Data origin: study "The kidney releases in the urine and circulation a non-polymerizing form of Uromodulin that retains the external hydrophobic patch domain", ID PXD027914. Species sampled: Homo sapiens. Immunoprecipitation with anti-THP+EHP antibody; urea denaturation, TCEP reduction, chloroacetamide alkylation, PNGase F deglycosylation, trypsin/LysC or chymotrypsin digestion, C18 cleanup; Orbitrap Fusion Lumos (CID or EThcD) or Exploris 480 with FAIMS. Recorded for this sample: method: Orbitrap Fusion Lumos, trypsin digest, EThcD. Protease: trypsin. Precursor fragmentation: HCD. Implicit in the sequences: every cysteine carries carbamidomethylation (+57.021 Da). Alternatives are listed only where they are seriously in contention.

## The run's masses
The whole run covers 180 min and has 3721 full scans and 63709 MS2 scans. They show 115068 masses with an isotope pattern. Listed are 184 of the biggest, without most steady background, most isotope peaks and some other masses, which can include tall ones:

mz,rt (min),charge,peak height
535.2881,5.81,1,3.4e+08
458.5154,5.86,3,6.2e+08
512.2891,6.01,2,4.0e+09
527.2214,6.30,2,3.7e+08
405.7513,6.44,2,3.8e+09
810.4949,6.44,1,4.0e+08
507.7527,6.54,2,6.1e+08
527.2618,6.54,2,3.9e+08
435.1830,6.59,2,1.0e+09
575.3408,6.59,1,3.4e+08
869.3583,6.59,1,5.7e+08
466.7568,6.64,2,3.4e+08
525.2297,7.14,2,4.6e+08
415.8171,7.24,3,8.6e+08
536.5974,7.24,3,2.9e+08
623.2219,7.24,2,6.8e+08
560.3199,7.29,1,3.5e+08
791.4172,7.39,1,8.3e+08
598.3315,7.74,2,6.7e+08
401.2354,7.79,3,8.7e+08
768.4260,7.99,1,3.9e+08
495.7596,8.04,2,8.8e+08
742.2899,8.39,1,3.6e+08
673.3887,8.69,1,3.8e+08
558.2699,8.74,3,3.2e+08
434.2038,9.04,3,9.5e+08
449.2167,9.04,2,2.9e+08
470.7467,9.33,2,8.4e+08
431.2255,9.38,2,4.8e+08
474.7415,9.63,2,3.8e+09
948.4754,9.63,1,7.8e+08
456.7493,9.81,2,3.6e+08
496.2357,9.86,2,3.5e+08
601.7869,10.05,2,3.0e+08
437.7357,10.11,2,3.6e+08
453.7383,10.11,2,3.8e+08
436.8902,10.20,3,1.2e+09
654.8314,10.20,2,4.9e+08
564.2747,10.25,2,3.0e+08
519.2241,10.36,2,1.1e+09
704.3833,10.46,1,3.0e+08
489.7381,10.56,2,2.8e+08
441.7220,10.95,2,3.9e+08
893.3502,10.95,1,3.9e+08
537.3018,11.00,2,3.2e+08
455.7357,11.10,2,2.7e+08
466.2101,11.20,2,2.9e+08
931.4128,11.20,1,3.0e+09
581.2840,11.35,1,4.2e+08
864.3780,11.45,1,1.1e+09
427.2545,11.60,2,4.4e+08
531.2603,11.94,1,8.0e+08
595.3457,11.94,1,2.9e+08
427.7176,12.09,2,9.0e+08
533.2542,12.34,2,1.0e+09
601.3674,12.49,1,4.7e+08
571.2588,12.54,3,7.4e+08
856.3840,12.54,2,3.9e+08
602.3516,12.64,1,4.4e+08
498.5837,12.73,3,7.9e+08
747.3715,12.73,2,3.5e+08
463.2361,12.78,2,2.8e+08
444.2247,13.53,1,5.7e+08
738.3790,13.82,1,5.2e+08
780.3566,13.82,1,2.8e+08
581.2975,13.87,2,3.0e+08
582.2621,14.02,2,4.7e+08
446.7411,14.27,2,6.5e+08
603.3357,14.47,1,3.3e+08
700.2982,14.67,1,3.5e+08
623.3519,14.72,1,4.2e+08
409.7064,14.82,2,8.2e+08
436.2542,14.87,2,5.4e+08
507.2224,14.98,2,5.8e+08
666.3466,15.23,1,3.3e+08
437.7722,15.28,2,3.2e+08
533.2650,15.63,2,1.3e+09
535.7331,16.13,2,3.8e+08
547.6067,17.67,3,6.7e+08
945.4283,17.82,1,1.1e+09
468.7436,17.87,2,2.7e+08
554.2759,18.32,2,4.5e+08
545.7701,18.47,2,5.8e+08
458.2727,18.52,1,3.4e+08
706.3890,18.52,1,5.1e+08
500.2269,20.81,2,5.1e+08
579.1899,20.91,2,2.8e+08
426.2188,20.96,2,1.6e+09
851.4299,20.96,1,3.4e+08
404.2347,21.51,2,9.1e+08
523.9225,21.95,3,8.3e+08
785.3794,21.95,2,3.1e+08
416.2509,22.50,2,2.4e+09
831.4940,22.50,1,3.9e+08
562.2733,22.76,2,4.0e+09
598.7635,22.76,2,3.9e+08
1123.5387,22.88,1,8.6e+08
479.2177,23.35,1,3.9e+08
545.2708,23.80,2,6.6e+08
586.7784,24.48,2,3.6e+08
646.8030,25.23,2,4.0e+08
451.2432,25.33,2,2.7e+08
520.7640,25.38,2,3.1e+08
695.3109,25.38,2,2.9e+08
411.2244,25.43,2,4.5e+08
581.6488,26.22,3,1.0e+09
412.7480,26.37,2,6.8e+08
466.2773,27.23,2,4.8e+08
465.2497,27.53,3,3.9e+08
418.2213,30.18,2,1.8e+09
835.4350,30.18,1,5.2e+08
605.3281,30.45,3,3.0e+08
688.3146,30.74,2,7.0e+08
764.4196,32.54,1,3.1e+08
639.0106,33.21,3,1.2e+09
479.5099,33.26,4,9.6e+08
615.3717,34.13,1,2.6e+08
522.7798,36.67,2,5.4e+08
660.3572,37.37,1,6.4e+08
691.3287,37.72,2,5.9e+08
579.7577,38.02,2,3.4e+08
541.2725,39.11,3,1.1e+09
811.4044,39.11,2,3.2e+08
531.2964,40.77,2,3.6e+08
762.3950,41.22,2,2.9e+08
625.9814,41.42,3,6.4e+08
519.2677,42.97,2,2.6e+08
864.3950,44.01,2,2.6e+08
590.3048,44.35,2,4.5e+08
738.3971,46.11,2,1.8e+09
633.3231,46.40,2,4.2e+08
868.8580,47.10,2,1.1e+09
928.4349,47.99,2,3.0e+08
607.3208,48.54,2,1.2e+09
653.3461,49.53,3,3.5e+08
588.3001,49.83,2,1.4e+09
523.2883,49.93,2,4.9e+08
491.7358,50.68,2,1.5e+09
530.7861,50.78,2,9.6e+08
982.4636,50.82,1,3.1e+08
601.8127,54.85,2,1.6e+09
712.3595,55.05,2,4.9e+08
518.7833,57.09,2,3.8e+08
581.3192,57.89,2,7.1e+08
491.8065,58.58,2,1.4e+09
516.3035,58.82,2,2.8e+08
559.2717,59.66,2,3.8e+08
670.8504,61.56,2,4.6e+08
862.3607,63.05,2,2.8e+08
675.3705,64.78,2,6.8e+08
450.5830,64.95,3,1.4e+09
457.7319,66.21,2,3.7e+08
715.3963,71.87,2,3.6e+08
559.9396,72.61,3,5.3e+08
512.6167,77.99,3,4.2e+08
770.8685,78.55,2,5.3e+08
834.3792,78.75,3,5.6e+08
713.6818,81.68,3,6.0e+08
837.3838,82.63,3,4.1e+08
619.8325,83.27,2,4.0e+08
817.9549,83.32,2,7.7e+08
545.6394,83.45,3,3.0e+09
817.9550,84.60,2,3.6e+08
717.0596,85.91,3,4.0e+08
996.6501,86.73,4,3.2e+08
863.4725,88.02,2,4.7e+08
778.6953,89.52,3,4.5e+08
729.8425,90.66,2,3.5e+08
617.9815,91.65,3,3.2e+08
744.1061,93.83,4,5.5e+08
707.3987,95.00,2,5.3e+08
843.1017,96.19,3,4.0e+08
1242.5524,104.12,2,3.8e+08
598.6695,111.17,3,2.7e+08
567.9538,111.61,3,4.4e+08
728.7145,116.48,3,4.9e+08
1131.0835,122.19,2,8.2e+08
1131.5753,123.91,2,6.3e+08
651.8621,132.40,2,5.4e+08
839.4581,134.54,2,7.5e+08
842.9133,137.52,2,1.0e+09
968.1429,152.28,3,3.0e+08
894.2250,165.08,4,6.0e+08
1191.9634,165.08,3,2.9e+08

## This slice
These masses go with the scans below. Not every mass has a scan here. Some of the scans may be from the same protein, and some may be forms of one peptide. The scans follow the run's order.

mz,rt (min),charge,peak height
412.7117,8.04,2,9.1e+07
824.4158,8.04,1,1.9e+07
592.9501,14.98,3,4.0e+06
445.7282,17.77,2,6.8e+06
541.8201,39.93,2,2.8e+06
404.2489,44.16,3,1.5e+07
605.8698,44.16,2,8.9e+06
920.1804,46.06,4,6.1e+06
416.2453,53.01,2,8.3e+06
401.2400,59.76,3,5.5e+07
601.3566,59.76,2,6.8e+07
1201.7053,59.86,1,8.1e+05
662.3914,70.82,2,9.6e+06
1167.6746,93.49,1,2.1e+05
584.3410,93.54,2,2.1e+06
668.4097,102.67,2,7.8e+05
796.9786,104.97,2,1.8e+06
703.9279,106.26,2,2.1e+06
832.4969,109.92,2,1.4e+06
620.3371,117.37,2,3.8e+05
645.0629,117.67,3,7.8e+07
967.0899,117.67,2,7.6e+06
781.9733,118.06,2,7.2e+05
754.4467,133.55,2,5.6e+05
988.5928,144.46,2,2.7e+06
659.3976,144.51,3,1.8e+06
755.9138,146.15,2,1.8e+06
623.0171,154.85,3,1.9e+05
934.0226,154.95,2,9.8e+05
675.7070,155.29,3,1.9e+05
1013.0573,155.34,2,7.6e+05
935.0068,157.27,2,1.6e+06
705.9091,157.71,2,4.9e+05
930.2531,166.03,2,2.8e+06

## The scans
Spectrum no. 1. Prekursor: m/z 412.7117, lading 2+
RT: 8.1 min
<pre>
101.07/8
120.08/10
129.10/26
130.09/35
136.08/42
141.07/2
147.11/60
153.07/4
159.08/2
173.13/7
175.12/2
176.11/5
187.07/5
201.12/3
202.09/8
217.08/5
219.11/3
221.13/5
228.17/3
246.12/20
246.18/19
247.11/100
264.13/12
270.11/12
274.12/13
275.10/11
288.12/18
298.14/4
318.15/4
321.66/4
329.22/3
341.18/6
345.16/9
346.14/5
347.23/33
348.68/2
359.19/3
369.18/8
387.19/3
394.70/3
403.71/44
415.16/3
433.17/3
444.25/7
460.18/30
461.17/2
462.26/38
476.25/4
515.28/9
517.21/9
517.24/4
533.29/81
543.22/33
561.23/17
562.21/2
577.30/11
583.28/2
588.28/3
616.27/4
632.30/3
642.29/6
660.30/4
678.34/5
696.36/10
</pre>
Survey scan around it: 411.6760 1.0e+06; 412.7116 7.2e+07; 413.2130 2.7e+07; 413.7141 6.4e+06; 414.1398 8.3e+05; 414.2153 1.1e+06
Matched peaks:
147.11,y1 +K
246.18,y2 +V
347.23,y3 +T
462.26,y4 +D
533.29,y5 +A
696.36,y6 +Y
348.68,y6^2
129.10,y1-H2O
130.09,y1-NH3
228.17,y2-H2O
329.22,y3-H2O
444.25,y4-H2O
515.28,y5-H2O
678.34,y6-H2O
274.12,b2-H2O
275.10,b2-NH3
345.16,b3-H2O
346.14,b3-NH3
460.18,b4-H2O
461.17,b4-NH3
561.23,b5-H2O
562.21,b5-NH3
660.30,b6-H2O
101.07,a1
264.13,a2
403.71,precursor-H2O^2
159.08,int AD-CO
173.13,int TV-CO
187.07,int AD
201.12,int TV
217.08,int DT
270.11,int ADT-H2O
288.12,int ADT
387.19,int ADTV
136.08,imm Y
Proposed sequence: QYADTVK (prob. 99%)
From: Monocyte differentiation antigen CD14 (CD14, P08571)

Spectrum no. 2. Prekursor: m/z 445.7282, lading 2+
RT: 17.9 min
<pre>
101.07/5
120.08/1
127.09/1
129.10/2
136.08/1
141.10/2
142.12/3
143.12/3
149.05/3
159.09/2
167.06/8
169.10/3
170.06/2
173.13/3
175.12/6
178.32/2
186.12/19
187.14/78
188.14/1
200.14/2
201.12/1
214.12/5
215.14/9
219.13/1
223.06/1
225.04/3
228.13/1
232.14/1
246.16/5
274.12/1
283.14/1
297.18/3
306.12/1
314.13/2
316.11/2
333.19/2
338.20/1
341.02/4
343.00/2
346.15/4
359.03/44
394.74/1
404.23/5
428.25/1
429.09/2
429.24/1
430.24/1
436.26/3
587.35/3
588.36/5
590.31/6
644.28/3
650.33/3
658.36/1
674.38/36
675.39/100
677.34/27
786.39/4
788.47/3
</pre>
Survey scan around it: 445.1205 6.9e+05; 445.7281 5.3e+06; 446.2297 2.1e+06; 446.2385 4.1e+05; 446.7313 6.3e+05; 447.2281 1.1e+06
Matched peaks:
175.12,y1 +R
232.14,y2 +G
333.19,y3 +T
404.23,y4 +A
590.31,y5 +W
677.34,y6 +S
214.12,b2 +NV
283.14,b3-H2O
186.12,a2
159.09,imm W
Proposed sequence: NVSWATGR (prob. 99%)
From: Monocyte differentiation antigen CD14 (CD14, P08571)

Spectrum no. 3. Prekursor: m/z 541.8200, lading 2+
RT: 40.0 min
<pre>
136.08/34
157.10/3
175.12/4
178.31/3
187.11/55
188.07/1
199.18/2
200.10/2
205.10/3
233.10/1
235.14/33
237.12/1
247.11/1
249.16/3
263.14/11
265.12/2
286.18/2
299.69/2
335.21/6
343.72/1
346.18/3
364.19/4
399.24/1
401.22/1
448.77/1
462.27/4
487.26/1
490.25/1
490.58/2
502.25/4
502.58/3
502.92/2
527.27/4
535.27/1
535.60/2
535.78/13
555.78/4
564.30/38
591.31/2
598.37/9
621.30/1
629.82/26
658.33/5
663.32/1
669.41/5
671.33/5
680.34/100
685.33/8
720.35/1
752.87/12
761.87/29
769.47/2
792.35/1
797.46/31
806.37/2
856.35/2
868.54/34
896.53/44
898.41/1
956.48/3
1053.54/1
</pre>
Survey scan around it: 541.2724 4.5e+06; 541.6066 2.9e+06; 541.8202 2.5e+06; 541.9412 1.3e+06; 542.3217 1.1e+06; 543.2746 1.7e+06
Matched peaks:
187.11,y2 +PA
286.18,y3 +V
598.37,b6
299.69,b6^2
669.41,b7 +A
335.21,b7^2
797.46,b8 +Q
399.24,b8^2
896.53,b9 +V
448.77,b9^2
769.47,a8
868.54,a9
200.10,int GAA
Proposed sequence: RLTVGAAQVPA (prob. 50%)
From: Monocyte differentiation antigen CD14 (CD14, P08571), if the peptide is right

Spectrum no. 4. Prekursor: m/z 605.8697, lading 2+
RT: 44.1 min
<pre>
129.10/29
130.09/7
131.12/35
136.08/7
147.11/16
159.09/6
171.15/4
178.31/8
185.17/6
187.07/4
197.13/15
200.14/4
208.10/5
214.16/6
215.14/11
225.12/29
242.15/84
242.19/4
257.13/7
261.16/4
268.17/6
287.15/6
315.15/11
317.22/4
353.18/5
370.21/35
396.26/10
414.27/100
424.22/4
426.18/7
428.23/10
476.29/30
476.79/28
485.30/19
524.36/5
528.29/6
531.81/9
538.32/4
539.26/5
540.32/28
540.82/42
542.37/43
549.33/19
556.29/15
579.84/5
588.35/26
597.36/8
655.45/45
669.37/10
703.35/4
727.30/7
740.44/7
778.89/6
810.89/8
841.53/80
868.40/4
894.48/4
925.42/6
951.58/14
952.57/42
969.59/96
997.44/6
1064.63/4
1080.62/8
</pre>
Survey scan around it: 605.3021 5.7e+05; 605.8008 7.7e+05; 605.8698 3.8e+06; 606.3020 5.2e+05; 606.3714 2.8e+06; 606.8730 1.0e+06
Matched peaks:
147.11,y1 +K
317.22,y3 +GL
414.27,y4 +P
542.37,y5 +K
655.45,y6 +L
841.53,y7 +W
969.59,y8 +Q
485.30,y8^2
549.33,y9^2 +Q
242.15,b2 +LQ
370.21,b3 +Q
556.29,b4 +W
669.37,b5 +L
1064.63,b9
129.10,y1-H2O
130.09,y1-NH3
242.19,y2-H2O
396.26,y4-H2O
952.57,y8-NH3
476.79,y8-NH3^2
1080.62,y9-NH3
540.82,y9-NH3^2
225.12,b2-NH3
353.18,b3-NH3
539.26,b4-NH3
214.16,a2
528.29,a4
597.36,precursor-NH3^2
257.13,int QQ
268.17,int PGL
287.15,int QW-CO
315.15,int QW
428.23,int QWL
159.09,imm W
Proposed sequence: LQQWLKPGLK (prob. 99%)
From: Monocyte differentiation antigen CD14 (CD14, P08571)

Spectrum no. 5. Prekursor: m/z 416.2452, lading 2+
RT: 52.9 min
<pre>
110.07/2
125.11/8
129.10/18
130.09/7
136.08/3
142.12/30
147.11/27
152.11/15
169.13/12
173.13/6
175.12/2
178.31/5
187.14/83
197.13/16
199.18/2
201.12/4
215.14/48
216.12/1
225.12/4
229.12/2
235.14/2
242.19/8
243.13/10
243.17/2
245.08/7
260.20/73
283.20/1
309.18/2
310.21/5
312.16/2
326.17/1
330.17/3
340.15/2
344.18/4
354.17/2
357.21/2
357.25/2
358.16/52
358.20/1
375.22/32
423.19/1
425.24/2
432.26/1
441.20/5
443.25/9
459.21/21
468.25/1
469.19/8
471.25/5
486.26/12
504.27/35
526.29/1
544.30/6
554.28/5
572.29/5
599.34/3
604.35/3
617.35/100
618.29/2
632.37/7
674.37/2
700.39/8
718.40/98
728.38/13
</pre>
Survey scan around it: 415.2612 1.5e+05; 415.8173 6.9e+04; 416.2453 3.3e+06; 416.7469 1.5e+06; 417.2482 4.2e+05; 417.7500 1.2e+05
Matched peaks:
147.11,y1 +K
260.20,y2 +L
375.22,y3 +D
504.27,y4 +E
617.35,y5 +L
309.18,y5^2
718.40,y6 +T
215.14,b2 +LT
572.29,b5 +LED
129.10,y1-H2O
130.09,y1-NH3
242.19,y2-H2O
243.17,y2-NH3
357.21,y3-H2O
358.20,y3-NH3
486.26,y4-H2O
599.34,y5-H2O
700.39,y6-H2O
197.13,b2-H2O
310.21,b3-H2O
554.28,b5-H2O
187.14,a2
544.30,a5
201.12,int DL-CO
225.12,int LE-H2O
229.12,int DL
243.13,int LE
245.08,int ED
326.17,int TLE-H2O
340.15,int LED-H2O
344.18,int TLE
358.16,int LED
459.21,int TLED
471.25,int LEDL
Proposed sequence: LTLEDLK (prob. 50%); or LTIEDLK (prob. 50%)
Mass alone cannot separate the I and L versions.
From: Monocyte differentiation antigen CD14 (CD14, P08571) (or a close relative)

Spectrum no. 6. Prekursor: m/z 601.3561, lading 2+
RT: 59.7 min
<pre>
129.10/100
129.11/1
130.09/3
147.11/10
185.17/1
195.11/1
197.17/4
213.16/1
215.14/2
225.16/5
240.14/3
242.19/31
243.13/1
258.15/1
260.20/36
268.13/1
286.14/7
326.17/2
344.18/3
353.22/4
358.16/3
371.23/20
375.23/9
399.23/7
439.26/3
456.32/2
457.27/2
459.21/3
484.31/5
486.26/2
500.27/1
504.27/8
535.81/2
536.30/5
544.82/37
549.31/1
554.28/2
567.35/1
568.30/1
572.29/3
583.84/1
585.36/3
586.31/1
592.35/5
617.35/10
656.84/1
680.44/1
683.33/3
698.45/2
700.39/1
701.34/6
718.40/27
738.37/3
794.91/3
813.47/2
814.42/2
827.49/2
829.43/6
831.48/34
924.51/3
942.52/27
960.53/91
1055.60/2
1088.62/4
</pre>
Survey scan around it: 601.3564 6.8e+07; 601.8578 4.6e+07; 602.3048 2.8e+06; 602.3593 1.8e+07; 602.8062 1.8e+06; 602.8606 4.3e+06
Matched peaks:
147.11,y1 +K
260.20,y2 +L
375.23,y3 +D
504.27,y4 +E
617.35,y5 +L
718.40,y6 +T
831.48,y7 +L
960.53,y8 +E
1088.62,y9 +K
544.82,y9^2
242.19,b2 +LK
371.23,b3 +E
484.31,b4 +L
585.36,b5 +T
698.45,b6 +L
827.49,b7 +E
942.52,b8 +D
1055.60,b9 +L
129.10,y1-H2O
130.09,y1-NH3
486.26,y4-H2O
700.39,y6-H2O
813.47,y7-H2O
535.81,y9-H2O^2
536.30,y9-NH3^2
225.16,b2-NH3
353.22,b3-H2O
567.35,b5-H2O
680.44,b6-H2O
924.51,b8-H2O
456.32,a4
592.35,precursor-H2O^2
215.14,int LT
240.14,int KE-H2O
243.13,int EL
258.15,int KE
326.17,int ELT-H2O
344.18,int ELT
358.16,int LED
457.27,int ELTL
459.21,int TLED
Proposed sequence: LKELTLEDLK (prob. 99%)
From: Monocyte differentiation antigen CD14 (CD14, P08571)

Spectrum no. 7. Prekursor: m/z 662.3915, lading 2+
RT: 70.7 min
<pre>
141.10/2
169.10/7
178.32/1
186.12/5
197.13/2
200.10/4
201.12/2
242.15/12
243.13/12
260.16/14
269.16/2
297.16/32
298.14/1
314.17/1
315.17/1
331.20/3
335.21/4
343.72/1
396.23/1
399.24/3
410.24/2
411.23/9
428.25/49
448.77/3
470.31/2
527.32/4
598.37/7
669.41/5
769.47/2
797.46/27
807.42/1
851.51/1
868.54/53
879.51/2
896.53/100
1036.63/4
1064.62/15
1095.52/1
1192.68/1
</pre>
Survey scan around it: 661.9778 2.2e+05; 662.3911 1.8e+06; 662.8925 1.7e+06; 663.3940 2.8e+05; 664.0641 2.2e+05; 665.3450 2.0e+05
Matched peaks:
260.16,y2 +QL
331.20,y3 +A
428.25,y4 +P
470.31,b4
598.37,b6 +GA
669.41,b7 +A
335.21,b7^2
797.46,b8 +Q
399.24,b8^2
896.53,b9 +V
448.77,b9^2
1064.62,b11 +PA
1192.68,b12 +Q
242.15,y2-H2O
243.13,y2-NH3
314.17,y3-NH3
410.24,y4-H2O
411.23,y4-NH3
879.51,b9-NH3
769.47,a8
868.54,a9
1036.63,a11
141.10,int PA-CO
169.10,int PA
197.13,int VP
200.10,int AQ
201.12,int TV
297.16,int PAQ
396.23,int AQVP
Proposed sequence: RLTVGAAQVPAQL (prob. 75%); or RLTVAGAQVPAQL (prob. 25%)
The peaks leave doubt about the order of one residue pair.
From: Monocyte differentiation antigen CD14 (CD14, P08571), if the peptide is right

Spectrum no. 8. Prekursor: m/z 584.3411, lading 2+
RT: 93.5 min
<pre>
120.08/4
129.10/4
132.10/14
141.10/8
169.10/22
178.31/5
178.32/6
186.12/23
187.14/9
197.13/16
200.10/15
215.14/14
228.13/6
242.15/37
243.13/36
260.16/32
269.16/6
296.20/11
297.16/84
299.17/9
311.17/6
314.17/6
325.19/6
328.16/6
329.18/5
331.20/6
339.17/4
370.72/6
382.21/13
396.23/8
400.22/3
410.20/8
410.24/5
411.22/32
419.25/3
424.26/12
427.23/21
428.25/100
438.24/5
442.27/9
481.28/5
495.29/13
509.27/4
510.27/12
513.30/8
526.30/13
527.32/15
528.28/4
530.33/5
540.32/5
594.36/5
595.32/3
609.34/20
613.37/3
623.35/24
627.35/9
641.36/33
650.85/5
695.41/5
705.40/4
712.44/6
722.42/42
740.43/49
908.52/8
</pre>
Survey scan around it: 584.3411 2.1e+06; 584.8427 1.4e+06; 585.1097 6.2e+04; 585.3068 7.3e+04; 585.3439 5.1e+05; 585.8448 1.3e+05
Matched peaks:
132.10,y1 +L
260.16,y2 +Q
331.20,y3 +A
428.25,y4 +P
527.32,y5 +V
215.14,b2 +LT
442.27,b5 +VGA
513.30,b6 +A
641.36,b7 +Q
740.43,b8 +V
908.52,b10 +PA
242.15,y2-H2O
243.13,y2-NH3
314.17,y3-NH3
410.24,y4-H2O
411.22,y4-NH3
197.13,b2-H2O
296.20,b3-H2O
424.26,b5-H2O
495.29,b6-H2O
623.35,b7-H2O
722.42,b8-H2O
187.14,a2
613.37,a7
712.44,a8
141.10,int PA-CO
169.10,int PA
200.10,int AQ
228.13,int QV
297.16,int PAQ
299.17,int AQV
325.19,int QVP
328.16,int GAAQ
329.18,int TVGA
396.23,int AQVP
Proposed sequence: LTVGAAQVPAQL (prob. 99%)
From: Monocyte differentiation antigen CD14 (CD14, P08571)

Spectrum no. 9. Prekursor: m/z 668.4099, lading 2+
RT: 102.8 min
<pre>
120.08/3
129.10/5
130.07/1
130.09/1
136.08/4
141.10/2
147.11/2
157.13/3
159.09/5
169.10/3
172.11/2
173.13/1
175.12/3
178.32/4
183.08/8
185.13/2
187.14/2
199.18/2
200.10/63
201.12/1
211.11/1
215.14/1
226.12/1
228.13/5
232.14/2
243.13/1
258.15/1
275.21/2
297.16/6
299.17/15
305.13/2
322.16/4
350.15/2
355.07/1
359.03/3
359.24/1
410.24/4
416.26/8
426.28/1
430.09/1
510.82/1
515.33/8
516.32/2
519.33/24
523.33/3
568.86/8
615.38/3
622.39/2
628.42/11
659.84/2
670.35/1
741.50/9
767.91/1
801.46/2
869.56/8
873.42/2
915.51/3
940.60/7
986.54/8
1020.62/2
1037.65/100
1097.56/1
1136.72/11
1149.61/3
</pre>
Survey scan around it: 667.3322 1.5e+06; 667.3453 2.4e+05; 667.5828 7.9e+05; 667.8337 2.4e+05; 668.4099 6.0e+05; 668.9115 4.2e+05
Matched peaks:
175.12,y1 +R
359.24,y3 +AL
416.26,y4 +G
515.33,y5 +V
628.42,y6 +L
741.50,y7 +L
869.56,y8 +Q
940.60,y9 +A
1037.65,y10 +P
519.33,y10^2
1136.72,y11 +V
568.86,y11^2
200.10,b2 +AQ
299.17,b3 +V
1020.62,y10-NH3
510.82,y10-NH3^2
183.08,b2-NH3
172.11,a2
141.10,int PA-CO
157.13,int AL-CO
169.10,int PA
185.13,int AL
228.13,int QV
297.16,int PAQ
410.24,int PAQL
523.33,int PAQLL
622.39,int PAQLLV
Proposed sequence: AQVPAQLLVGALR (prob. 99%)
From: Monocyte differentiation antigen CD14 (CD14, P08571)

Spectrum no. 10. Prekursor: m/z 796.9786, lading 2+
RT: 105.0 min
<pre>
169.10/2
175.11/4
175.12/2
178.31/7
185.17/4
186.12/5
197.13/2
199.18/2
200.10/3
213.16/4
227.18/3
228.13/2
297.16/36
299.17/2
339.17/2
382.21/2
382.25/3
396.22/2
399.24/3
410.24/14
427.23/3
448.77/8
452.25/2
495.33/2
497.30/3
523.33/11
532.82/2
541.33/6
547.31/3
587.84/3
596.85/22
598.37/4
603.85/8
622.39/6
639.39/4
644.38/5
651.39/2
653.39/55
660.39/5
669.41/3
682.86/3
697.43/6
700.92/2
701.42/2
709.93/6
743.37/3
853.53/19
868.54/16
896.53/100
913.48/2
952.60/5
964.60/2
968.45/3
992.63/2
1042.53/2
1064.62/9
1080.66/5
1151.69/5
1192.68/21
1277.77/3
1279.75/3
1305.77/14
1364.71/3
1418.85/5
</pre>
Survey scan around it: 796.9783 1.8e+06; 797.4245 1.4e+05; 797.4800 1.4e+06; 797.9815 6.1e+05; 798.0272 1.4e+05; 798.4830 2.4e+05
Matched peaks:
175.11,y2 +VG
697.43,y7
598.37,b6
669.41,b7 +A
399.24,b8^2 +Q
896.53,b9 +V
448.77,b9^2
497.30,b10^2 +P
1064.62,b11 +A
532.82,b11^2
1192.68,b12 +Q
596.85,b12^2
1305.77,b13 +L
653.39,b13^2
1418.85,b14 +L
709.93,b14^2
651.39,b7-H2O
587.84,b12-H2O^2
644.38,b13-H2O^2
700.92,b14-H2O^2
868.54,a9
1277.77,a13
169.10,int PA
185.17,int LV-CO
197.13,int VP
199.18,int LL-CO
200.10,int AQ
213.16,int LV
227.18,int LL
228.13,int QV
297.16,int PAQ
299.17,int AQV
396.22,int AQVP
410.24,int PAQL
523.33,int PAQLL
622.39,int PAQLLV
701.42,b14-H2O^2 isotope
Proposed sequence: RLTVGAAQVPAQLLVG (prob. 99%)
From: Monocyte differentiation antigen CD14 (CD14, P08571)

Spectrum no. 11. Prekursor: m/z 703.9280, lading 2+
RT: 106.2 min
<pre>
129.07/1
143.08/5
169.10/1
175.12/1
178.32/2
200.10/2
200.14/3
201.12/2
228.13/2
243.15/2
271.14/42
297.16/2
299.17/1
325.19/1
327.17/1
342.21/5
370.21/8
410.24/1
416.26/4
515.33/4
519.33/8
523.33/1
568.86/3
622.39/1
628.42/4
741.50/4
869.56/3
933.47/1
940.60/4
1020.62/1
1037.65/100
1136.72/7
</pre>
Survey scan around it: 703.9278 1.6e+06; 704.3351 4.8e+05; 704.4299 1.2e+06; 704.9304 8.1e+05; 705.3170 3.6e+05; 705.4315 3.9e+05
Relative to scan 9, the neutral mass is about 71.04 Da heavier. Recurring here: that scan's y6, y7, y8, y9, y10, y10^2, y11 and y11^2. Shifted by that mass: that scan's b2 to 271.14 (b3 here), b3 to 370.21 (b4 here).
Matched peaks:
175.12,y1 +R
416.26,y4 +GAL
515.33,y5 +V
628.42,y6 +L
741.50,y7 +L
869.56,y8 +Q
940.60,y9 +A
1037.65,y10 +P
519.33,y10^2
1136.72,y11 +V
568.86,y11^2
143.08,b2 +AA
271.14,b3 +Q
370.21,b4 +V
342.21,y3-NH3
1020.62,y10-NH3
243.15,a3
129.07,int GA
169.10,int PA
200.10,int AQ
200.14,int QV-CO
228.13,int QV
297.16,int PAQ
299.17,int AQV
325.19,int QVP
410.24,int PAQL
523.33,int PAQLL
622.39,int PAQLLV
Proposed sequence: AAQVPAQLLVGALR (prob. 99%)
From: Monocyte differentiation antigen CD14 (CD14, P08571)

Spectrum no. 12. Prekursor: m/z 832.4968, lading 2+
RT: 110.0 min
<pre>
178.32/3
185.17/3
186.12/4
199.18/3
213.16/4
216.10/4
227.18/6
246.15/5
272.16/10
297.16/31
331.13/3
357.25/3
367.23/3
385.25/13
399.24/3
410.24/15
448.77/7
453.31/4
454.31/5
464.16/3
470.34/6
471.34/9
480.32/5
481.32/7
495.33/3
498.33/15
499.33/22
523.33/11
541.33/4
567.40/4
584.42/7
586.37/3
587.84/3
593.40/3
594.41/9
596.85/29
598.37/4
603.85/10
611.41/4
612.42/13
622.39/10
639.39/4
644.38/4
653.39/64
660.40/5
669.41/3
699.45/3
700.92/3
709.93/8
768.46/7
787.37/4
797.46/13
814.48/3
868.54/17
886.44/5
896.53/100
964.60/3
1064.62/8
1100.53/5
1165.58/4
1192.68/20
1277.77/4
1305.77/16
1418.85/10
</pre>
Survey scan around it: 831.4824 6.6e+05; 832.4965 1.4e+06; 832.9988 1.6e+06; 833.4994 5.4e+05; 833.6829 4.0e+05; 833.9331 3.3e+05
Compared with scan 10, the neutral mass is about 71.04 Da heavier. Shared peaks include that scan's b9^2, b11, b12, b12^2, b13, b13^2, b14 and b14^2. Shifted by that mass: that scan's y2 to 246.15 (y3 here), y7 to 768.46 (y8 here).
Matched peaks:
246.15,y3 +VGA
768.46,y8
598.37,b6
669.41,b7 +A
797.46,b8 +Q
399.24,b8^2
896.53,b9 +V
448.77,b9^2
1064.62,b11 +PA
1192.68,b12 +Q
596.85,b12^2
1305.77,b13 +L
653.39,b13^2
1418.85,b14 +L
709.93,b14^2
587.84,b12-H2O^2
644.38,b13-H2O^2
700.92,b14-H2O^2
868.54,a9
1277.77,a13
185.17,int LV-CO
199.18,int LL-CO
213.16,int LV
227.18,int LL
297.16,int PAQ
410.24,int PAQL
523.33,int PAQLL
622.39,int PAQLLV
Proposed sequence: RLTVGAAQVPAQLLVGA (prob. 99%)
From: Monocyte differentiation antigen CD14 (CD14, P08571)

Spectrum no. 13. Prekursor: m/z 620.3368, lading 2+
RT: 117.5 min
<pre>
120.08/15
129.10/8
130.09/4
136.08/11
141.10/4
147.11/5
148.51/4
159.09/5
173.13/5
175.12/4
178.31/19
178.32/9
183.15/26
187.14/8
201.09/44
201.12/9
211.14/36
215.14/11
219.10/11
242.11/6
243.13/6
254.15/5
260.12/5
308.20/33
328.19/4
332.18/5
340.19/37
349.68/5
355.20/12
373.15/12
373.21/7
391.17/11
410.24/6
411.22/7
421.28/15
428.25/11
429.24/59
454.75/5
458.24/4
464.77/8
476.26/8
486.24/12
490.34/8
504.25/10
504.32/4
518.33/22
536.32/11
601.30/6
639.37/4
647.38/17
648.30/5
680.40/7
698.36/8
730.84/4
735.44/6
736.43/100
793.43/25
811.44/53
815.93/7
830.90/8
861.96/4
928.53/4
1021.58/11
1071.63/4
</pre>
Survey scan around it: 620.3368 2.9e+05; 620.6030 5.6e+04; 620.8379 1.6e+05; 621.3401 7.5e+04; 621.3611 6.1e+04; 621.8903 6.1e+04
Matched peaks:
219.10,y2 +EA
332.18,y3 +L
429.24,y4 +P
639.37,y6 +PL
736.43,y7 +P
215.14,b2 +IT
373.21,b4 +GT
504.25,b5 +M
601.30,b6 +P
698.36,b7 +P
811.44,b8 +L
1021.58,b10 +PL
201.09,y2-H2O
411.22,y4-H2O
254.15,b3-H2O
355.20,b4-H2O
486.24,b5-H2O
793.43,b8-H2O
187.14,a2
476.26,a5
183.15,int PL-CO
211.14,int PL
242.11,int TGT-H2O
243.13,int LE
260.12,int TGT
308.20,int PPL
340.19,int PLE
391.17,int TGTM
421.28,int PLPL
518.33,int PPLPL
647.38,int PPLPLE
Proposed sequence: ITGTMPPLPLEA (prob. 99%)
From: Monocyte differentiation antigen CD14 (CD14, P08571)

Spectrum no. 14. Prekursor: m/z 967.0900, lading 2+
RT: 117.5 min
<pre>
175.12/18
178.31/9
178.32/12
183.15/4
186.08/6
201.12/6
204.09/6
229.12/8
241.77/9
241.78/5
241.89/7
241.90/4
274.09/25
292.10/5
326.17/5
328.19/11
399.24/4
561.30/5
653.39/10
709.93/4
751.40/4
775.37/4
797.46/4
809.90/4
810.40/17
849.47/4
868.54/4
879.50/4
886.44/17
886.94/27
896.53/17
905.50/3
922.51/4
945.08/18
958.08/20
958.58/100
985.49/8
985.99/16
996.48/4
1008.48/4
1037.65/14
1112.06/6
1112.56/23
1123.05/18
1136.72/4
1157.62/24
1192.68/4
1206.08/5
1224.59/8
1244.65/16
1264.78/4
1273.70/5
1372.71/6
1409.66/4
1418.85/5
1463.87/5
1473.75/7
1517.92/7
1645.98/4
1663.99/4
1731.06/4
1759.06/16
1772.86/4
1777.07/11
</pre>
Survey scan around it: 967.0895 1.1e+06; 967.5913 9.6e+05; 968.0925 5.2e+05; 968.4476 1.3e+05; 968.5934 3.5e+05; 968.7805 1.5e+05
Against scan 12, the neutral mass is about 269.19 Da heavier. The peaks in common include scan 12's b8, b9, b12, b13^2, b14 and b14^2. Moved by the same mass: that scan's y8 to 1037.65 (y10 here).
Matched peaks:
175.12,y1 +R
1037.65,y10
1136.72,y11 +V
1264.78,y12 +Q
1463.87,y15 +GAA
1663.99,y17 +TV
1777.07,y18 +L
797.46,b8
896.53,b9 +V
1192.68,b12 +PAQ
653.39,b13^2 +L
1418.85,b14 +L
709.93,b14^2
1517.92,b15 +V
1645.98,b17 +GA
1759.06,b18 +L
399.24,y4-NH3
879.50,b9-NH3
868.54,a9
1731.06,a18
958.08,precursor-H2O^2
958.58,precursor-NH3^2
Proposed sequence: RLTVGAAQVPAQLLVGALR (prob. 99%)
From: Monocyte differentiation antigen CD14 (CD14, P08571)

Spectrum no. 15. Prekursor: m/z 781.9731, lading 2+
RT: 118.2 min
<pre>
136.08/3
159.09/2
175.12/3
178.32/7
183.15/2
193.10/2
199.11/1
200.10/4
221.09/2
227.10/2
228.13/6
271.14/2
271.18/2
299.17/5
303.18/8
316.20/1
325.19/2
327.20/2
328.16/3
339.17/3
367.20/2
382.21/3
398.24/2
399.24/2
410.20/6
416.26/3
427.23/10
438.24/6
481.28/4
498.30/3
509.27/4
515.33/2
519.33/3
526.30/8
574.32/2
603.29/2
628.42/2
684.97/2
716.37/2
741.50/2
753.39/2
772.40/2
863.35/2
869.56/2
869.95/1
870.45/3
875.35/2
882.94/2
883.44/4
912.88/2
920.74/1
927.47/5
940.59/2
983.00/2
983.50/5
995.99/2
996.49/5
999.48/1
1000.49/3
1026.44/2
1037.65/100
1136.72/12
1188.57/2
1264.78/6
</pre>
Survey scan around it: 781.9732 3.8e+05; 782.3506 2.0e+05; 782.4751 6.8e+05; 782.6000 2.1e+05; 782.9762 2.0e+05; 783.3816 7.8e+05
Compared with scan 11, the neutral mass is about 156.09 Da heavier. Recurring here: scan 11's y5, y6, y7, y8, y9, y10, y10^2 and y11. Shifted by that mass: that scan's b2 to 299.17 (b4 here), b3 to 427.23 (b5 here), b4 to 526.30 (b6 here).
Matched peaks:
175.12,y1 +R
416.26,y4 +GAL
515.33,y5 +V
628.42,y6 +L
741.50,y7 +L
869.56,y8 +Q
940.59,y9 +A
1037.65,y10 +P
519.33,y10^2
1136.72,y11 +V
1264.78,y12 +Q
228.13,b3 +VGA
299.17,b4 +A
427.23,b5 +Q
526.30,b6 +V
271.18,y2-NH3
399.24,y4-NH3
498.30,y5-NH3
410.20,b5-NH3
509.27,b6-NH3
200.10,int AQ
271.14,int AAQ
325.19,int QVP
328.16,int GAAQ
Proposed sequence: VGAAQVPAQLLVGALR (prob. 99%)
From: Monocyte differentiation antigen CD14 (CD14, P08571)

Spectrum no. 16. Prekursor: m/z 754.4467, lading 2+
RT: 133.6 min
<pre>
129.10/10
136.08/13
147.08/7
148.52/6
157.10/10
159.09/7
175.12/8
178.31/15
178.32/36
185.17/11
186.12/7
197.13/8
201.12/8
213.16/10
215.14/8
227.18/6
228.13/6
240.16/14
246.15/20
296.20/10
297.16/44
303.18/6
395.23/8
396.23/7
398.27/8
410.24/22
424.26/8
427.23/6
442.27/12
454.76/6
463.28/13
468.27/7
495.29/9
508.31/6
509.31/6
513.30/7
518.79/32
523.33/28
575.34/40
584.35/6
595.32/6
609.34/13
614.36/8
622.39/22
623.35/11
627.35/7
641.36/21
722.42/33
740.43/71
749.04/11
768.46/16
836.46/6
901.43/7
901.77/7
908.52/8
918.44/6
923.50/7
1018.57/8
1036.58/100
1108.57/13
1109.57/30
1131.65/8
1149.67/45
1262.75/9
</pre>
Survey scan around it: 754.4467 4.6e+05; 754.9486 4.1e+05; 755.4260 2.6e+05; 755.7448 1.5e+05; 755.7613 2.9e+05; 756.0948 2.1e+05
Against scan 12, the neutral mass is about 156.10 Da lighter. The peaks in common include scan 12's y3 and y8. Moved by the same mass: that scan's b6 to 442.27 (b5 here), b7 to 513.30 (b6 here), b8 to 641.36 (b7 here), b9 to 740.43 (b8 here), b11 to 908.52 (b10 here).
Matched peaks:
147.08,y2 +GA
246.15,y3 +V
768.46,y8
215.14,b2 +LT
442.27,b5 +VGA
513.30,b6 +A
641.36,b7 +Q
740.43,b8 +V
908.52,b10 +PA
1036.58,b11 +Q
1149.67,b12 +L
1262.75,b13 +L
228.13,y3-H2O
197.13,b2-H2O
296.20,b3-H2O
424.26,b5-H2O
495.29,b6-H2O
623.35,b7-H2O
722.42,b8-H2O
1018.57,b11-H2O
1131.65,b12-H2O
129.10,int VG-CO
157.10,int VG
185.17,int LV-CO
201.12,int TV
213.16,int LV
227.18,int LL
297.16,int PAQ
396.23,int AQVP
410.24,int PAQL
523.33,int PAQLL
622.39,int PAQLLV
Proposed sequence: LTVGAAQVPAQLLVGA (prob. 99%)
From: Monocyte differentiation antigen CD14 (CD14, P08571)

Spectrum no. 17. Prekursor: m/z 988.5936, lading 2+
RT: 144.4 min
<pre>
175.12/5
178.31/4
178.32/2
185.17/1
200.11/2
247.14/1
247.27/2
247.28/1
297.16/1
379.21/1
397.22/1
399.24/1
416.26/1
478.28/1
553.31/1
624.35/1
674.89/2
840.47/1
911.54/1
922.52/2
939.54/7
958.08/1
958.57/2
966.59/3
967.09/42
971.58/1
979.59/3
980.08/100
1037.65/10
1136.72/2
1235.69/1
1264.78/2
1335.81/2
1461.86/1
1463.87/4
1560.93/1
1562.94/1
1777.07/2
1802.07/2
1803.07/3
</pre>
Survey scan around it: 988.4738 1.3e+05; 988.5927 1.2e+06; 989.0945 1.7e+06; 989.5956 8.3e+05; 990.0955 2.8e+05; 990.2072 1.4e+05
Compared with scan 14, this peptide measures about 43.01 Da heavier. The peaks in common include that scan's y1, y10, y11, y12, y15 and y18. Moved by the same mass, divided by the ion's charge: that scan's b8 to 840.47, b9 to 939.54, b12 to 1235.69, b13^2 to 674.89, b14 to 1461.86.
Matched peaks:
175.12,y1 +R
416.26,y4 +GAL
1037.65,y10
1136.72,y11 +V
1264.78,y12 +Q
1335.81,y13 +A
1463.87,y15 +GA
1562.94,y16 +V
1777.07,y18 +LT
200.11,b1 +[Carbamyl]-R
840.47,b8
939.54,b9 +V
1235.69,b12 +PAQ
674.89,b13^2 +L
1461.86,b14 +L
1560.93,b15 +V
1802.07,b18 +GAL
399.24,y4-NH3
397.22,b3-NH3
553.31,b5-NH3
624.35,b6-NH3
922.52,b9-NH3
911.54,a9
979.59,precursor-H2O^2
980.08,precursor-NH3^2
297.16,int PAQ
1803.07,b18 isotope
Proposed sequence: [Carbamyl]-RLTVGAAQVPAQLLVGALR (prob. 85%)
From: Monocyte differentiation antigen CD14 (CD14, P08571)

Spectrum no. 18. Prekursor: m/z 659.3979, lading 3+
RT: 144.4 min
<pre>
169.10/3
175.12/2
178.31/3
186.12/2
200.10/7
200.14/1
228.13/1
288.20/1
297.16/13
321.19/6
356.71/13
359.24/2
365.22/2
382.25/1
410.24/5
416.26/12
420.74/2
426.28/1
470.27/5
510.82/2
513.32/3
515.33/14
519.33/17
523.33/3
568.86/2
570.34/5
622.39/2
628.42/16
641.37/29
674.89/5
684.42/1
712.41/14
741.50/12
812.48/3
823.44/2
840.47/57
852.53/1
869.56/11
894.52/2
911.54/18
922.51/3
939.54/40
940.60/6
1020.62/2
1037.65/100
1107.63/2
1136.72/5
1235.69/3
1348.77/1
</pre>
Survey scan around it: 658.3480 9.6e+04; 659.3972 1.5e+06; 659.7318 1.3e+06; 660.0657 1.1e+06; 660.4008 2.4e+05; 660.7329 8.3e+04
Same neutral mass as scan 17, at another charge and at about the same time. Recurring here: scan 17's b8, b9, b12, b13^2, y1, y4, y10 and y11.
Matched peaks:
175.12,y1 +R
288.20,y2 +L
359.24,y3 +A
416.26,y4 +G
515.33,y5 +V
628.42,y6 +L
741.50,y7 +L
869.56,y8 +Q
940.60,y9 +A
1037.65,y10 +P
519.33,y10^2
1136.72,y11 +V
568.86,y11^2
513.32,b4
570.34,b5 +G
641.37,b6 +A
321.19,b6^2
712.41,b7 +A
356.71,b7^2
840.47,b8 +Q
420.74,b8^2
939.54,b9 +V
470.27,b9^2
1107.63,b11 +PA
1235.69,b12 +Q
1348.77,b13 +L
674.89,b13^2
852.53,y8-NH3
1020.62,y10-NH3
510.82,y10-NH3^2
823.44,b8-NH3
922.51,b9-NH3
684.42,a7
812.48,a8
911.54,a9
169.10,int PA
200.10,int AQ
200.14,int QV-CO
228.13,int QV
297.16,int PAQ
410.24,int PAQL
523.33,int PAQLL
622.39,int PAQLLV
Proposed sequence: [Carbamyl]-RLTVGAAQVPAQLLVGALR (prob. 65%)
From: Monocyte differentiation antigen CD14 (CD14, P08571), if the peptide is right

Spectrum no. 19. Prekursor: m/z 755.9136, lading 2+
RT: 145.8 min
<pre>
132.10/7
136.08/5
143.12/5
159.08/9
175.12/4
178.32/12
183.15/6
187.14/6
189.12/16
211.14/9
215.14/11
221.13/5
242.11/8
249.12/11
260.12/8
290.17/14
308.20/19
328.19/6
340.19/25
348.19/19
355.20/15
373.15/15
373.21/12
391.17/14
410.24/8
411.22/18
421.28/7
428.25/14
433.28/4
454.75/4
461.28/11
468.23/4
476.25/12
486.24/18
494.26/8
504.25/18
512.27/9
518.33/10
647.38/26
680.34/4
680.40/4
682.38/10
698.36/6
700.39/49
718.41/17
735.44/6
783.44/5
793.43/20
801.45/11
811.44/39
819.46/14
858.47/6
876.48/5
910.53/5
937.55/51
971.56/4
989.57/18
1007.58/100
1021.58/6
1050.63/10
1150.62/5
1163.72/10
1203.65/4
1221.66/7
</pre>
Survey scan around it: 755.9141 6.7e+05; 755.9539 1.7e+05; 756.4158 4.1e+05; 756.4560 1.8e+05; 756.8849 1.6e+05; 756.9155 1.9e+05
Relative to scan 13, this peptide measures about 271.15 Da heavier. Shared peaks include that scan's b2, b4, b5, b7, b8 and b10. Shifted by that mass: scan 13's y4 to 700.39 (y7 here), y6 to 910.53 (y9 here), y7 to 1007.58 (y10 here).
Matched peaks:
132.10,y1 +L
189.12,y2 +G
290.17,y3 +T
700.39,y7
910.53,y9 +PL
1007.58,y10 +P
215.14,b2 +IT
373.21,b4 +GT
504.25,b5 +M
698.36,b7 +PP
811.44,b8 +L
1021.58,b10 +PL
1150.62,b11 +E
1221.66,b12 +A
682.38,y7-H2O
989.57,y10-H2O
355.20,b4-H2O
486.24,b5-H2O
680.34,b7-H2O
793.43,b8-H2O
1203.65,b12-H2O
187.14,a2
476.25,a5
783.44,a8
159.08,int TG
183.15,int PL-CO
211.14,int PL
242.11,int TGT-H2O
260.12,int TGT
308.20,int PPL
340.19,int PLE
391.17,int TGTM
411.22,int PLEA
421.28,int PLPL
512.27,int PLEAT
518.33,int PPLPL
647.38,int PPLPLE
Proposed sequence: ITGTMPPLPLEATGL (prob. 99%)
From: Monocyte differentiation antigen CD14 (CD14, P08571)

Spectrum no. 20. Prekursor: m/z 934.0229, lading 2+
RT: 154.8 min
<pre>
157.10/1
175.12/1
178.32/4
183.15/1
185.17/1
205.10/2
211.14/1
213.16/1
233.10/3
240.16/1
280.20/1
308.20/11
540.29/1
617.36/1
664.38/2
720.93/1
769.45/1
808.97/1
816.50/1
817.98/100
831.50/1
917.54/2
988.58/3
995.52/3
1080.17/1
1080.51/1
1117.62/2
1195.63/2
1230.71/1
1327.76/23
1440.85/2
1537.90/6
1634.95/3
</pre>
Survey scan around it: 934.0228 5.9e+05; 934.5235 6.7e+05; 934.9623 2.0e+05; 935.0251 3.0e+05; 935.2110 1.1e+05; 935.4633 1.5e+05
Matched peaks:
175.12,y1 +R
816.50,y8
917.54,y9 +T
988.58,y10 +A
1117.62,y11 +E
1230.71,y12 +L
1327.76,y13 +P
664.38,y13^2
1440.85,y14 +L
720.93,y14^2
1537.90,y15 +P
769.45,y15^2
1634.95,y16 +P
817.98,y16^2
233.10,b2 +TM
540.29,b5 +PPL
808.97,y16-H2O^2
205.10,a2
183.15,int PL-CO
211.14,int PL
308.20,int PPL
Proposed sequence: TMPPLPLEATGLALSSLR (prob. 99%)
From: Monocyte differentiation antigen CD14 (CD14, P08571)

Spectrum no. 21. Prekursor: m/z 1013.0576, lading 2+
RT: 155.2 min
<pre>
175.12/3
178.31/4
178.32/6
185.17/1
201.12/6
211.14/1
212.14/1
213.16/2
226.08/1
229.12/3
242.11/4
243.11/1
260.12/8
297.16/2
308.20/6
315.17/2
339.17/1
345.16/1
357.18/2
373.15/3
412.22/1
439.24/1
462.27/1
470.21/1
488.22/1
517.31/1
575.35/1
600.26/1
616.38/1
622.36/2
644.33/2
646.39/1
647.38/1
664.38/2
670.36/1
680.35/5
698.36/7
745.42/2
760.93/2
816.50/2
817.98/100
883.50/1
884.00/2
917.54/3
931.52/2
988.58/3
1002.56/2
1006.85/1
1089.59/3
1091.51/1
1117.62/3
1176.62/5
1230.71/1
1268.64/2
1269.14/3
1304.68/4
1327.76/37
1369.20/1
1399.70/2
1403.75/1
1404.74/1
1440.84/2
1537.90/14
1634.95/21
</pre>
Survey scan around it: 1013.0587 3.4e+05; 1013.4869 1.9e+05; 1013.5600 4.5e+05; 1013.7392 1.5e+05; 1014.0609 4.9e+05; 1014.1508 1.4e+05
Compared with scan 20, this peptide measures about 158.07 Da heavier. The peaks in common include scan 20's y11, y12, y13, y13^2, y14, y15, y16 and y16^2. Shifted by that mass: that scan's b5 to 698.36 (b7 here).
Matched peaks:
175.12,y1 +R
462.27,y4 +SSL
575.35,y5 +L
646.39,y6 +A
816.50,y8 +GL
917.54,y9 +T
988.58,y10 +A
1117.62,y11 +E
1230.71,y12 +L
1327.76,y13 +P
664.38,y13^2
1440.84,y14 +L
1537.90,y15 +P
1634.95,y16 +P
817.98,y16^2
883.50,y17^2 +M
260.12,b3 +TGT
488.22,b5 +MP
698.36,b7 +PL
242.11,b3-H2O
373.15,b4-H2O
470.21,b5-H2O
680.35,b7-H2O
670.36,a7
201.12,int LS
211.14,int PL
308.20,int PPL
439.24,int MPPL
647.38,int PPLPLE
884.00,y17^2 isotope
Proposed sequence: TGTMPPLPLEATGLALSSLR (prob. 99%)
From: Monocyte differentiation antigen CD14 (CD14, P08571)

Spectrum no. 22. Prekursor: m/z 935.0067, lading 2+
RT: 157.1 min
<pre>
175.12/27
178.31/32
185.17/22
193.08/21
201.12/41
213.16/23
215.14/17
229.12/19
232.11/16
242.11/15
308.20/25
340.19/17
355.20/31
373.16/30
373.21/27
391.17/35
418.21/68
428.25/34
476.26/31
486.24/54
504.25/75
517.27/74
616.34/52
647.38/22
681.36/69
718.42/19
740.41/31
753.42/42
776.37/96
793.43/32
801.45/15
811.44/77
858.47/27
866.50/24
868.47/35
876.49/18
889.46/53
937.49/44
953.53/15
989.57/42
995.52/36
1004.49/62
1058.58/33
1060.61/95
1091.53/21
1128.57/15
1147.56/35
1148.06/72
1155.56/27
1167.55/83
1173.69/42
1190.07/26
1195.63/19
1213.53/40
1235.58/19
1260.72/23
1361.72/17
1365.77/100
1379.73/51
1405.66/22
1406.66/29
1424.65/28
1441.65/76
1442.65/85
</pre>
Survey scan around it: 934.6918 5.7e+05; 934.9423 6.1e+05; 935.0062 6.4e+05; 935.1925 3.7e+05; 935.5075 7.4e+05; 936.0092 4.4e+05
Relative to scan 19, the neutral mass is about 358.19 Da heavier. Recurring here: scan 19's b2, b4, b5 and b8. Moved by the same mass: that scan's y7 to 1058.58 (y11 here), y10 to 1365.77 (y14 here).
Matched peaks:
193.08,y2 +SS
1058.58,y11
1365.77,y14 +PPL
215.14,b2 +IT
373.21,b4 +GT
504.25,b5 +M
811.44,b8 +PPL
1379.73,b14
355.20,b4-H2O
486.24,b5-H2O
793.43,b8-H2O
1361.72,b14-H2O
476.26,a5
308.20,int PPL
340.19,int PLE
391.17,int TGTM
647.38,int PPLPLE
Proposed sequence: ITGTMPPLPLEATGLALSS (prob. 90%)
From: Monocyte differentiation antigen CD14 (CD14, P08571)

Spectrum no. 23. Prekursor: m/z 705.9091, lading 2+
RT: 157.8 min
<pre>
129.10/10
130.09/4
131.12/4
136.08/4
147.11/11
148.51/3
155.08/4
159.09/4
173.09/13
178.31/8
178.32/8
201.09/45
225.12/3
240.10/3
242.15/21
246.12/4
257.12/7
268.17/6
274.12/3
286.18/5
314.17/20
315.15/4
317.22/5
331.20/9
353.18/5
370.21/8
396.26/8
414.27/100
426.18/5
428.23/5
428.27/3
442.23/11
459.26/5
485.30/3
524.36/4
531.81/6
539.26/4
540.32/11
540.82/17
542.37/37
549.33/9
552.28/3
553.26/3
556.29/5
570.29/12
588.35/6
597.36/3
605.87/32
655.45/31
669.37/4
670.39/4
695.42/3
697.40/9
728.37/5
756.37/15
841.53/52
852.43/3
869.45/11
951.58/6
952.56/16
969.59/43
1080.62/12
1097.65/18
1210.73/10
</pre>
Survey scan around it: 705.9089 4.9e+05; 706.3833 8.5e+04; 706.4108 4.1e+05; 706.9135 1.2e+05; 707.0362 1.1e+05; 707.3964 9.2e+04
Compared with scan 4, the neutral mass is about 200.08 Da heavier. Recurring here: that scan's y3, y4, y5, y6, y7, y8, y8^2 and y9^2. Shifted by that mass: scan 4's b2 to 442.23 (b4 here), b3 to 570.29 (b5 here), b4 to 756.37 (b6 here), b5 to 869.45 (b7 here).
Matched peaks:
147.11,y1 +K
317.22,y3 +GL
414.27,y4 +P
542.37,y5 +K
655.45,y6 +L
841.53,y7 +W
969.59,y8 +Q
485.30,y8^2
1097.65,y9 +Q
549.33,y9^2
1210.73,y10 +L
605.87,y10^2
670.39,y11^2 +E
201.09,b2 +AE
314.17,b3 +L
442.23,b4 +Q
570.29,b5 +Q
756.37,b6 +W
869.45,b7 +L
129.10,y1-H2O
130.09,y1-NH3
396.26,y4-H2O
952.56,y8-NH3
1080.62,y9-NH3
540.82,y9-NH3^2
597.36,y10-NH3^2
552.28,b5-H2O
553.26,b5-NH3
852.43,b7-NH3
173.09,a2
286.18,a3
728.37,a6
697.40,precursor-NH3^2
155.08,int PG
242.15,int LQ
257.12,int QQ
268.17,int PGL
315.15,int QW
370.21,int LQQ
428.23,int QWL
428.27,int WLK
556.29,int LQQW
159.09,imm W
Proposed sequence: AELQQWLKPGLK (prob. 99%)
From: Monocyte differentiation antigen CD14 (CD14, P08571)

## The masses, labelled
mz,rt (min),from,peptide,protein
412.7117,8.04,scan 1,QYADTVK,CD14
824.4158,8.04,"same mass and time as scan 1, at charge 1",QYADTVK,CD14
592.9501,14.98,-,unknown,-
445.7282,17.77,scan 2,NVSWATGR,CD14
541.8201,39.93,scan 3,RLTVGAAQVPA (only a guess),"CD14, if the peptide is right"
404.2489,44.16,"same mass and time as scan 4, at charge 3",LQQWLKPGLK,CD14
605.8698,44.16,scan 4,LQQWLKPGLK,CD14
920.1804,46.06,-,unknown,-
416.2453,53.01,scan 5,LTLEDLK (I or L uncertain),CD14 (or a close relative)
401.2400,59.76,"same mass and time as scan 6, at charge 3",LKELTLEDLK,CD14
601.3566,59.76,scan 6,LKELTLEDLK,CD14
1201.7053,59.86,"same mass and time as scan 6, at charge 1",LKELTLEDLK,CD14
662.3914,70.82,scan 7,RLTVGAAQVPAQL (uncertain),"CD14, if the peptide is right"
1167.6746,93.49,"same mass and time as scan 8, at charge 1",LTVGAAQVPAQL,CD14
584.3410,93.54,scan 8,LTVGAAQVPAQL,CD14
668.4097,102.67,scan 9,AQVPAQLLVGALR,CD14
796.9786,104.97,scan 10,RLTVGAAQVPAQLLVG,CD14
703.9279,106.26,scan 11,AAQVPAQLLVGALR,CD14
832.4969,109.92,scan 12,RLTVGAAQVPAQLLVGA,CD14
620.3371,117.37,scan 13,ITGTMPPLPLEA,CD14
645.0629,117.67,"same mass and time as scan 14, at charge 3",RLTVGAAQVPAQLLVGALR,CD14
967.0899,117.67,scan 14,RLTVGAAQVPAQLLVGALR,CD14
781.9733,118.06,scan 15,VGAAQVPAQLLVGALR,CD14
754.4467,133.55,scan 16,LTVGAAQVPAQLLVGA,CD14
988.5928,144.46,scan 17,[Carbamyl]-RLTVGAAQVPAQLLVGALR,CD14
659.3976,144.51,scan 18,[Carbamyl]-RLTVGAAQVPAQLLVGALR (uncertain),"CD14, if the peptide is right"
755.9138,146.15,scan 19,ITGTMPPLPLEATGL,CD14
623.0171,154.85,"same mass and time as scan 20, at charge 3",TMPPLPLEATGLALSSLR,CD14
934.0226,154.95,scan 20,TMPPLPLEATGLALSSLR,CD14
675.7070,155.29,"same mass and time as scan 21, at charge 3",TGTMPPLPLEATGLALSSLR,CD14
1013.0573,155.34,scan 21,TGTMPPLPLEATGLALSSLR,CD14
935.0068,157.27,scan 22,ITGTMPPLPLEATGLALSS,CD14
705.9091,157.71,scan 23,AELQQWLKPGLK,CD14
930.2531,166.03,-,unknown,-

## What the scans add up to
- Scans 1, 2, 4, 5, 6, 8, 9, 10, 11, 12, 13, 14, 15, 16, 17, 19, 20, 21, 22 and 23: 19 peptides of Monocyte differentiation antigen CD14 (CD14, P08571). These scans cover residues 81-87, 93-111, 118-148, 151-158 and 162-173 of its 375 residues. 1 of the peptides could also come from a close relative. Scans 3, 7 and 18 may belong here too.